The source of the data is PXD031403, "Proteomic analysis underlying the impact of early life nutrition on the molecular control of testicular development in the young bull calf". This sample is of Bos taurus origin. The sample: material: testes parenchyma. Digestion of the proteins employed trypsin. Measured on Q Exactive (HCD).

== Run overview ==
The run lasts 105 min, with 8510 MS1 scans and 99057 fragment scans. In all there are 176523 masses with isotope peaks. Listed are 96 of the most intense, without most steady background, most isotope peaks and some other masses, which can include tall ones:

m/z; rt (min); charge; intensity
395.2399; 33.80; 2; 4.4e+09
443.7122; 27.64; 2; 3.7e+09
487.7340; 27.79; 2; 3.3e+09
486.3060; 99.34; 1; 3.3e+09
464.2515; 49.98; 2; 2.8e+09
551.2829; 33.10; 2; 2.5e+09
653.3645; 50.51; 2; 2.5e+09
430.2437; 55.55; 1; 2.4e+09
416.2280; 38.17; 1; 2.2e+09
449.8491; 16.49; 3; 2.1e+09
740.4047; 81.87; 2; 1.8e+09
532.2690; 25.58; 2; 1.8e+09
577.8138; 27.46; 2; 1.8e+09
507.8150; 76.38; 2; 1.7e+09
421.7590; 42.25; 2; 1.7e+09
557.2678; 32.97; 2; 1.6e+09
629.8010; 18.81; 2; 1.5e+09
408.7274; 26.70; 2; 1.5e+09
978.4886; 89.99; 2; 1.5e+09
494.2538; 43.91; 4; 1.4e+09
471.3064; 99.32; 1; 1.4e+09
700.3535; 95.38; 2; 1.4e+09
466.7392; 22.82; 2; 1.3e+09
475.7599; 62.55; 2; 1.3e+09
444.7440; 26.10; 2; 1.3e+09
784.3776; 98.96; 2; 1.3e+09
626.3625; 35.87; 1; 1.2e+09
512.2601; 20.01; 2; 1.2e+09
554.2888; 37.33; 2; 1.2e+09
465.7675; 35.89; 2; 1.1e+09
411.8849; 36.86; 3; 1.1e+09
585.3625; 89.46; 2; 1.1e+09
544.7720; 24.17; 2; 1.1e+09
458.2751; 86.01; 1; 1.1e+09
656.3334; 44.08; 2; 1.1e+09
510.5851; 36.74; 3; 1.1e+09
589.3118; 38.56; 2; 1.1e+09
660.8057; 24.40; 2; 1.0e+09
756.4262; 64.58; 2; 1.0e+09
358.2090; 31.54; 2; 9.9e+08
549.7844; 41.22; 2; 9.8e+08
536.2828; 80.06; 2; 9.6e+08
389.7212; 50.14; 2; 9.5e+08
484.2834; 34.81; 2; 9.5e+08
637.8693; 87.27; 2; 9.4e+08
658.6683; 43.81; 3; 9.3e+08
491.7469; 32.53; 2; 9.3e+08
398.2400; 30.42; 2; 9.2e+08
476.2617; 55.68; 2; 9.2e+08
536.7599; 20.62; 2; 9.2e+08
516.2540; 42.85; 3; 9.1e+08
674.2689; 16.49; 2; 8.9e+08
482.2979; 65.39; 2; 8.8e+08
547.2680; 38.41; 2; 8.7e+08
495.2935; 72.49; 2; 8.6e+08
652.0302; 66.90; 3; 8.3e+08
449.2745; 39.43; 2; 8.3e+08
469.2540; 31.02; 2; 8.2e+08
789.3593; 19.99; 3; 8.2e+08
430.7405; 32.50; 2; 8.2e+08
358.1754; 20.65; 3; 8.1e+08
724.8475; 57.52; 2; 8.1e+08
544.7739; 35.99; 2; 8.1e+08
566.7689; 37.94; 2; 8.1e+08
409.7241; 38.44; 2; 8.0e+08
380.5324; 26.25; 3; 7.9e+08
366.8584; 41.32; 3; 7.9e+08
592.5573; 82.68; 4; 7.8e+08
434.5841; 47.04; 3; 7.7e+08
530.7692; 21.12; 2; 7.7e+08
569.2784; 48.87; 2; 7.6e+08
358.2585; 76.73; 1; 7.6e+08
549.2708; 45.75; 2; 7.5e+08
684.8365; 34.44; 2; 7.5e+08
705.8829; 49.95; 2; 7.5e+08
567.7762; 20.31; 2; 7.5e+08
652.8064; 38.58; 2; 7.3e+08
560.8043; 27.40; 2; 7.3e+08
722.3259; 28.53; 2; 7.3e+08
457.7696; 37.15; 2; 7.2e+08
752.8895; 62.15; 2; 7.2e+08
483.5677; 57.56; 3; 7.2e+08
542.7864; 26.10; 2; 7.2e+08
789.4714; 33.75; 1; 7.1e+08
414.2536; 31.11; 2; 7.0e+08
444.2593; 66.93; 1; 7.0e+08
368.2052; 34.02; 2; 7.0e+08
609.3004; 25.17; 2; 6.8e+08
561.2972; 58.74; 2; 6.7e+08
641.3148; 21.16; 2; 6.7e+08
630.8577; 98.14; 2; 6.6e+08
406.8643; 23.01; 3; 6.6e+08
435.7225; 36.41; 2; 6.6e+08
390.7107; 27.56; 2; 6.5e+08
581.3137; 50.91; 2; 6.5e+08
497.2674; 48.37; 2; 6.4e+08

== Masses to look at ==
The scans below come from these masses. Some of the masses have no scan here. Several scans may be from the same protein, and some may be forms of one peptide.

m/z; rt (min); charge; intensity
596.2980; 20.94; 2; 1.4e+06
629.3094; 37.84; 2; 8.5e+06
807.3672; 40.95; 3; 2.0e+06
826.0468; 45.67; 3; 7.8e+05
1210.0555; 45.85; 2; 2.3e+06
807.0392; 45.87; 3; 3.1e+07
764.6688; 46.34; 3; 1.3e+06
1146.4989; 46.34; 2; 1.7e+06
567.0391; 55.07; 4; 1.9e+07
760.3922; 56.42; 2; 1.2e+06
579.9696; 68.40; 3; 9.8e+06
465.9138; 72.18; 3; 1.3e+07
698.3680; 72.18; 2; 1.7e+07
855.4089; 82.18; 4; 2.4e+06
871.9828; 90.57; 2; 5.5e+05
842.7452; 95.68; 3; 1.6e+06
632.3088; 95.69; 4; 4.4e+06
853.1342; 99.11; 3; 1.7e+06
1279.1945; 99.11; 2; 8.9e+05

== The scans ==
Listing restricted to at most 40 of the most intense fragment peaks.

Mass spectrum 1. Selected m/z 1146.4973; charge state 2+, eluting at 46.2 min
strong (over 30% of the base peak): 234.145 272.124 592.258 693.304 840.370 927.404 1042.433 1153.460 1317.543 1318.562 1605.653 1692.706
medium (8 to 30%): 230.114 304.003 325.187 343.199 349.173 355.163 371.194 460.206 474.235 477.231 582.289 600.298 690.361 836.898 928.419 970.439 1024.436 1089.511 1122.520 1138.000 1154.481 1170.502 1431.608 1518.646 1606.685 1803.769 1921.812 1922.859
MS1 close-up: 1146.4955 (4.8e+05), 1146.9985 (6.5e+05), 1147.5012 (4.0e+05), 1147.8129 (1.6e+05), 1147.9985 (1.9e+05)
Proposed peptides:
1. VDGVTQSSSNFQN[Deamidated]SFTDQDSK, high, 99%
Peaks accounted for: 230.114 = internal TQ | 234.145 = y2+ | 272.124 = b3+ | 343.199 = a4+ | 349.173 = y3+ | 371.194 = b4+ | 460.206 = y4-NH3+ | 477.231 = y4+ | 582.289 = b6-H2O+ | 592.258 = y5+ | 600.298 = b6+ | 693.304 = y6+ | 840.370 = y7+ | 927.404 = y8+ | 1024.436 = y9-H2O+ | 1042.433 = y9+ | 1122.520 = b11+ | 1138.000 = p-NH3++ | 1153.460 = y10-NH3+ | 1170.502 = y10+ | 1317.543 = y11+ | 1431.608 = y12+ | 1518.646 = y13+ | 1605.653 = y14+ | 1692.706 = y15+ | 1921.812 = y17+

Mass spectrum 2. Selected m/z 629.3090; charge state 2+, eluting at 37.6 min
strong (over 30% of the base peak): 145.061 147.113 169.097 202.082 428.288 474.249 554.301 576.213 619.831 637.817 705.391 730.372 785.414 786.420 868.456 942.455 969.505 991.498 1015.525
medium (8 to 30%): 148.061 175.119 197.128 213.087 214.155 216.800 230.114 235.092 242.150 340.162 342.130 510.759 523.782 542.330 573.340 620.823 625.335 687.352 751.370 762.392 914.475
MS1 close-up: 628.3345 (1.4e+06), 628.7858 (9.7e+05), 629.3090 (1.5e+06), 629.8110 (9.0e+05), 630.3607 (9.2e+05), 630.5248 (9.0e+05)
Proposed peptides:
1. SGGSTYYNPALK, high, 99%
Peaks accounted for: 145.061 = b2+ | 147.113 = y1+ | 202.082 = b3+ | 428.288 = y4+ | 542.330 = y5+ | 705.391 = y6+ | 868.456 = y7+ | 969.505 = y8+

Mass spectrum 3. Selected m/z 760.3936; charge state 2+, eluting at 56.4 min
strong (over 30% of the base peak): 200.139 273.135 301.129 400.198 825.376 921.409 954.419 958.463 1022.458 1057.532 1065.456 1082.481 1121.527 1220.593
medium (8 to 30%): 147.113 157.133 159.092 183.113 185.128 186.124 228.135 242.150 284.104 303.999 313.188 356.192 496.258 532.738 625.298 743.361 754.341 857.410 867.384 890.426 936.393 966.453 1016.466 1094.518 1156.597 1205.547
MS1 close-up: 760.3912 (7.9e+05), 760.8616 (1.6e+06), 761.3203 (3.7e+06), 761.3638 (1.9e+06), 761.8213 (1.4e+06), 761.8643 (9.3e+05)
Proposed peptides:
1. ALAGLQVNYDEAQK, fairly high, 90%
Peaks accounted for: 147.113 = y1+ | 157.133 = a2+ | 185.128 = b2+ | 313.188 = b4+ | 867.384 = y7+ | 966.453 = y8+ | 1094.518 = y9+
Looks chimeric with: NWVVTGADDM[Oxidation]QIR, 2+, precursor 760.86. Ions: 301.129 = b2+ | 400.198 = b3+ | 921.409 = y8+ | 1022.458 = y9+ | 1121.527 = y10+ | 1220.593 = y11+

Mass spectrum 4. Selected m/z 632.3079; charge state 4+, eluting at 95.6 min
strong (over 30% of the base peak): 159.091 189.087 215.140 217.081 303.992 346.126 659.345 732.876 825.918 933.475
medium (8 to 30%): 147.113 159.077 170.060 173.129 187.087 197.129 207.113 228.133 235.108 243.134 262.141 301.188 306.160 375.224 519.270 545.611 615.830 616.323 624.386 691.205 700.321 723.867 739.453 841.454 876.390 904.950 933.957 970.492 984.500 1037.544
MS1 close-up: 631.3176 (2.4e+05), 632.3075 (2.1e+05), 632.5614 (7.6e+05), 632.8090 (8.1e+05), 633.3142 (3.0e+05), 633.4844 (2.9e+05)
Proposed peptides:
1. SEEITTGSAWFSFLESHNKLDK, high, 99%
Peaks accounted for: 147.113 = y1+ | 159.077 = internal TG | 159.091 = immonium W | 189.087 = a2+ | 197.129 = internal IT-H2O | 207.113 = internal FS-CO | 215.140 = internal IT | 217.081 = b2+ | 235.108 = internal FS | 243.134 = internal EI | 262.141 = y2+ | 346.126 = b3+ | 375.224 = y3+ | 615.830 = y10++ | 659.345 = y11++ | 700.321 = b7-H2O+ | 723.867 = y12-H2O++ | 732.876 = y12++ | 825.918 = y13++ | 841.454 = y7+ | 876.390 = b9+ | 904.950 = y15++ | 933.475 = y16++ | 970.492 = y8+

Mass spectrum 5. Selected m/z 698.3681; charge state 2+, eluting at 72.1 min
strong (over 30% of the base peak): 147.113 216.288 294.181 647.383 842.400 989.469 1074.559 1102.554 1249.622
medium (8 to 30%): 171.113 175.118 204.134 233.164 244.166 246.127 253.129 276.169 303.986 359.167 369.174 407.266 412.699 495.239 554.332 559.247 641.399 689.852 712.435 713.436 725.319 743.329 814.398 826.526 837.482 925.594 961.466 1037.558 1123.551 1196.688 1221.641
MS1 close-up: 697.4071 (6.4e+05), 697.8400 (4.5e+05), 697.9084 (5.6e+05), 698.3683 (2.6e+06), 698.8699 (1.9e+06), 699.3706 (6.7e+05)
Proposed peptides:
1. RSDAEPSVFLFK, high, 99%
Peaks accounted for: 147.113 = y1+ | 276.169 = y2-H2O+ | 294.181 = y2+ | 359.167 = b3+ | 407.266 = y3+ | 412.699 = b8-H2O++ | 495.239 = b9++ | 554.332 = y4+ | 559.247 = b5+ | 689.852 = p-NH3++ | 725.319 = b7-H2O+ | 743.329 = b7+ | 837.482 = y7+ | 842.400 = b8+ | 989.469 = b9+ | 1037.558 = y9+ | 1074.559 = a10+ | 1102.554 = b10+ | 1249.622 = b11+

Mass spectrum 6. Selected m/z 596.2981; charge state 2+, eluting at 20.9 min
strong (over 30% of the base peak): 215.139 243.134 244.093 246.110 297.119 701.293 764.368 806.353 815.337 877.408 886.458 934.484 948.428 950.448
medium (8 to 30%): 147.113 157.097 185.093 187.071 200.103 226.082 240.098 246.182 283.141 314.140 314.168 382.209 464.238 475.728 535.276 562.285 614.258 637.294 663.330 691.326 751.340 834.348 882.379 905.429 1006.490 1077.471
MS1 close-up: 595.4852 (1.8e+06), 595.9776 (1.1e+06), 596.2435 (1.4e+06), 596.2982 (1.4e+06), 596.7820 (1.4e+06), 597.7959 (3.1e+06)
Proposed peptides:
1. EQGLTQATSEK, high, 99%
Peaks accounted for: 147.113 = y1+ | 240.098 = b2-H2O+ | 297.119 = b3-H2O+ | 464.238 = y4+ | 535.276 = y5+ | 663.330 = y6+ | 764.368 = y7+ | 934.484 = y9+
Looks chimeric with: SGTMNSYEM[Oxidation]R, 2+, precursor 596.24. Ions: 246.110 = b3+ | 614.258 = y4+ | 701.293 = y5+ | 815.337 = y6+

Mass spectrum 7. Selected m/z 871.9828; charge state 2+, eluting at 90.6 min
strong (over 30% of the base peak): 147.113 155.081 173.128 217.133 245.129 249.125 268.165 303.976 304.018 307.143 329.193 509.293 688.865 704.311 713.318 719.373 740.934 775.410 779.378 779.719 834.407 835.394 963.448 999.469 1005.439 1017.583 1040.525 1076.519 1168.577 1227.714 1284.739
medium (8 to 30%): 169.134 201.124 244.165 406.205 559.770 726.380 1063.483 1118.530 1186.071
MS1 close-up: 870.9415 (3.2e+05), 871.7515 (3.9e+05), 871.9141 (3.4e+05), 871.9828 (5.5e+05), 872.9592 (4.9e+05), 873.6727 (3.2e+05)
Proposed peptides:
1. FDPVGPLPGPNPILPGR, fairly high, 90%
Peaks accounted for: 268.165 = internal GPL | 329.193 = y3+ | 509.293 = y10++ | 726.380 = b7+ | 740.934 = y15++ | 1017.583 = y10+ | 1227.714 = y12+ | 1284.739 = y13+

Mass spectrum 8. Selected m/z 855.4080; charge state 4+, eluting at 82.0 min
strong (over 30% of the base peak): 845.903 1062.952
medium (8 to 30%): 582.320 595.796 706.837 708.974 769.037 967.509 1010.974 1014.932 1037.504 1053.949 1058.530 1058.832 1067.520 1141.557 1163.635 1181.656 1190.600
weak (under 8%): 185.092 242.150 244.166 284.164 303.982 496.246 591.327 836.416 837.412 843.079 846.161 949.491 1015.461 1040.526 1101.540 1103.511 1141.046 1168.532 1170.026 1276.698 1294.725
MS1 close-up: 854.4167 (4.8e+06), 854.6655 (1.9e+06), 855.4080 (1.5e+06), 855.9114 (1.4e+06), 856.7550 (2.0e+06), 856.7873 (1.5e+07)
Proposed peptides:
1. KSTYSLSSILTLPSSEYQSHDAYTC[Carbamidomethyl]EVSHK, low, 60%
Peaks accounted for: 185.092 = internal PS | 582.320 = b11-H2O++ | 591.327 = b11++ | 708.974 = y18+++ | 836.416 = b8-H2O+ | 837.412 = b8-NH3+ | 949.491 = b9-H2O+ | 967.509 = b9+ | 1053.949 = y18-H2O++ | 1062.952 = y18++ | 1163.635 = b11-H2O+ | 1170.026 = y20++ | 1181.656 = b11+ | 1276.698 = b12-H2O+ | 1294.725 = b12+

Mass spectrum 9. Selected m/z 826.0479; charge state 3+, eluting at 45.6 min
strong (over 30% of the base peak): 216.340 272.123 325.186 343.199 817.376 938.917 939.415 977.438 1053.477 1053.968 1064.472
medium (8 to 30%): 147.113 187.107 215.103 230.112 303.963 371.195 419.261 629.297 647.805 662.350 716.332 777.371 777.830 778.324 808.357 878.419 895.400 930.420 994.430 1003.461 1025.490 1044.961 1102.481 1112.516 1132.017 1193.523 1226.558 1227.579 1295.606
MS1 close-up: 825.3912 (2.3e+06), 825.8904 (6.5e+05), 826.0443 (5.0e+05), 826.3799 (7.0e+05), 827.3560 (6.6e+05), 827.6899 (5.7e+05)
Against scan 1, this peptide measures about 184.14 Da heavier. Recurring here: scan 1's b3+ and b4+. Shifted by that mass: scan 1's y9+ to 1226.558 (y10+ here).
Proposed peptides:
1. VDGVTQSSSNFQNSFTDQDSK[Carbamidomethyl]K, medium, 70%
Peaks accounted for: 147.113 = y1+ | 187.107 = a2+ | 215.103 = b2+ | 230.112 = internal TQ | 272.123 = b3+ | 343.199 = a4+ | 371.195 = b4+ | 419.261 = y3+ | 662.350 = y5+ | 777.371 = y6+ | 808.357 = y13++ | 878.419 = y7+ | 895.400 = y15++ | 930.420 = y16-NH3++ | 938.917 = y16++ | 939.415 = y16++ isotope | 994.430 = y17-NH3++ | 1025.490 = y8+ | 1044.961 = y18-NH3++ | 1053.477 = y18++ | 1112.516 = y9+ | 1226.558 = y10+

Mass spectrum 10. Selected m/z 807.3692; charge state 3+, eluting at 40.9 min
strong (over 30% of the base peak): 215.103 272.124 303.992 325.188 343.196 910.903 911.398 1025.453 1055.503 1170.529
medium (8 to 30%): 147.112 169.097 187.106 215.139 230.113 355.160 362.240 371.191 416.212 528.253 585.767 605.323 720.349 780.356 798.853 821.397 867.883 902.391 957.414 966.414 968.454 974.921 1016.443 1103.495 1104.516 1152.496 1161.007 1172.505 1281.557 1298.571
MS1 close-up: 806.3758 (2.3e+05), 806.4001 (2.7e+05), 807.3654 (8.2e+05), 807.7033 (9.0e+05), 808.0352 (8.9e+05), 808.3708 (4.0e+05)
Compared with scan 1, the neutral mass is about 128.11 Da heavier. Recurring here: scan 1's b3+ and b4+. Shifted by that mass: that scan's y4+ to 605.323 (y5+ here), y5+ to 720.349 (y6+ here), y6+ to 821.397 (y7+ here), y7+ to 968.454 (y8+ here), y8+ to 1055.503 (y9+ here).
Proposed peptides:
1. VDGVTQSSSNFQN[Deamidated]SFTDQDSKK, high, 99%
Peaks accounted for: 147.112 = y1+ | 187.106 = a2+ | 215.103 = b2+ | 230.113 = internal TQ | 272.124 = b3+ | 343.196 = a4+ | 362.240 = y3+ | 371.191 = b4+ | 416.212 = internal VTQS | 528.253 = y9++ | 585.767 = y10++ | 605.323 = y5+ | 720.349 = y6+ | 780.356 = y13++ | 821.397 = y7+ | 902.391 = y16-NH3++ | 910.903 = y16++ | 911.398 = y16++ isotope | 957.414 = b10-H2O+ | 966.414 = y17-NH3++ | 968.454 = y8+ | 974.921 = y17++ | 1016.443 = y18-H2O++ | 1025.453 = y18++ | 1055.503 = y9+ | 1103.495 = y20++ | 1152.496 = y10-H2O+ | 1161.007 = y21++ | 1170.529 = y10+ | 1281.557 = y11-NH3+ | 1298.571 = y11+

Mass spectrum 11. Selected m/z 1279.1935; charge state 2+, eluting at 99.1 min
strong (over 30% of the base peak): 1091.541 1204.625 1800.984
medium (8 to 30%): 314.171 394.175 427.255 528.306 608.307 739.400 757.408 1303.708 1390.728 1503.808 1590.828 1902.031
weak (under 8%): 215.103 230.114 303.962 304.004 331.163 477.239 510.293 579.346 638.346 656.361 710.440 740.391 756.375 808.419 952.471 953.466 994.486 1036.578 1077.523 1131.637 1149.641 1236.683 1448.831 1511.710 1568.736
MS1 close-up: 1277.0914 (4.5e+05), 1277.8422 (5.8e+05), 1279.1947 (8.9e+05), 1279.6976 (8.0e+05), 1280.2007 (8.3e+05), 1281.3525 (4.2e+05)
Proposed peptides:
1. DVVLTQTPLSLSVIPGETVTISC[Carbamidomethyl]K, high, 99%
Peaks accounted for: 215.103 = b2+ | 230.114 = internal TQ | 314.171 = b3+ | 331.163 = internal TQT | 394.175 = y3+ | 427.255 = b4+ | 510.293 = b5-H2O+ | 528.306 = b5+ | 608.307 = y5+ | 638.346 = b6-H2O+ | 656.361 = b6+ | 739.400 = b7-H2O+ | 757.408 = b7+ | 808.419 = y7+ | 994.486 = y9+ | 1091.541 = y10+ | 1149.641 = b11-H2O+ | 1204.625 = y11+ | 1236.683 = b12-H2O+ | 1390.728 = y13+ | 1448.831 = b14-H2O+ | 1503.808 = y14+ | 1590.828 = y15+ | 1800.984 = y17+ | 1902.031 = y18+

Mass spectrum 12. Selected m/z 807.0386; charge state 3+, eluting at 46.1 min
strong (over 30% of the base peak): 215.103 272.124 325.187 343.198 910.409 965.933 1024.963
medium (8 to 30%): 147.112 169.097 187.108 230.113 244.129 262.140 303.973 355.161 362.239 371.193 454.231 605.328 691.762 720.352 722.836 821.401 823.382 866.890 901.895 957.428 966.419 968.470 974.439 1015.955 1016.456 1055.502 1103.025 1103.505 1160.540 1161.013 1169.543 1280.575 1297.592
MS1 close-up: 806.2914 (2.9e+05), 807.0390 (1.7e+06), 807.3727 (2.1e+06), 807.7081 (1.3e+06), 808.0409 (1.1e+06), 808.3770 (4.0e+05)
Relative to scan 10, the neutral mass is about 0.99 Da lighter. Recurring here: that scan's b4+, y1+, y3+, y5+, y6+, y7+, y8+ and y9+. Shifted by that mass, divided by the ion's charge: that scan's y10+ to 1169.543, y11+ to 1297.592, y16++ to 910.409, y17++ to 974.439, y18++ to 1024.963.
Proposed peptides:
1. VDGVTQSSSNFQNSFTDQDSKK, high, 99%
Peaks accounted for: 147.112 = y1+ | 187.108 = a2+ | 215.103 = b2+ | 230.113 = internal TQ | 244.129 = a3+ | 272.124 = b3+ | 343.198 = a4+ | 362.239 = y3+ | 371.193 = b4+ | 454.231 = b5-H2O+ | 605.328 = y5+ | 720.352 = y6+ | 722.836 = y12++ | 821.401 = y7+ | 823.382 = y14++ | 866.890 = y15++ | 901.895 = y16-NH3++ | 910.409 = y16++ | 957.428 = b10-H2O+ | 965.933 = y17-NH3++ | 968.470 = y8+ | 974.439 = y17++ | 1015.955 = y18-H2O++ | 1016.456 = y18-NH3++ | 1024.963 = y18++ | 1055.502 = y9+ | 1169.543 = y10+ | 1280.575 = y11-NH3+ | 1297.592 = y11+

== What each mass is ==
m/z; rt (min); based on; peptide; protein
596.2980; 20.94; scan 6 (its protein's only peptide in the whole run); EQGLTQATSEK; ESF1 (rests on one peptide)
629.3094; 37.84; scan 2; SGGSTYYNPALK; Ig-like domain-containing protein (A0ABI0NJN8)
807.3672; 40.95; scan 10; VDGVTQSSSNFQN[Deamidated]SFTDQDSKK; IGK
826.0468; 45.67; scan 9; VDGVTQSSSNFQNSFTDQDSK[Carbamidomethyl]K (uncertain); IGK, if the peptide is right
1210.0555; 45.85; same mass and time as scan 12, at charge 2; VDGVTQSSSNFQNSFTDQDSKK; IGK
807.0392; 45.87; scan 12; VDGVTQSSSNFQNSFTDQDSKK; IGK
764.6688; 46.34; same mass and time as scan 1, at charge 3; VDGVTQSSSNFQN[Deamidated]SFTDQDSK; IGK
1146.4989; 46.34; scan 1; VDGVTQSSSNFQN[Deamidated]SFTDQDSK; IGK
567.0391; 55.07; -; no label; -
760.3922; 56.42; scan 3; ALAGLQVNYDEAQK; FAM185A
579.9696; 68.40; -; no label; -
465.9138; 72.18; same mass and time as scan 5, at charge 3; RSDAEPSVFLFK; IGK
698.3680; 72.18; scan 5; RSDAEPSVFLFK; IGK
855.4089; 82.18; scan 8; KSTYSLSSILTLPSSEYQSHDAYTC[Carbamidomethyl]EVSHK (uncertain); IGK, if the peptide is right
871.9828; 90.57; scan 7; FDPVGPLPGPNPILPGR; FBXO7
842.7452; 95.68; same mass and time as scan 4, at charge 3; SEEITTGSAWFSFLESHNKLDK; PEA15
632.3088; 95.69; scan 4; SEEITTGSAWFSFLESHNKLDK; PEA15
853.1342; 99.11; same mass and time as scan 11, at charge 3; DVVLTQTPLSLSVIPGETVTISC[Carbamidomethyl]K; IGK
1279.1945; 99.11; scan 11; DVVLTQTPLSLSVIPGETVTISC[Carbamidomethyl]K; IGK

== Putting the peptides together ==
- Scans 1, 5, 10, 11 and 12: 4 peptides of IGK protein (IGK, Q05B55). These scans cover residues 21-44, 133-144 and 175-196 of its 240 residues. Scans 8 and 9 may belong here too.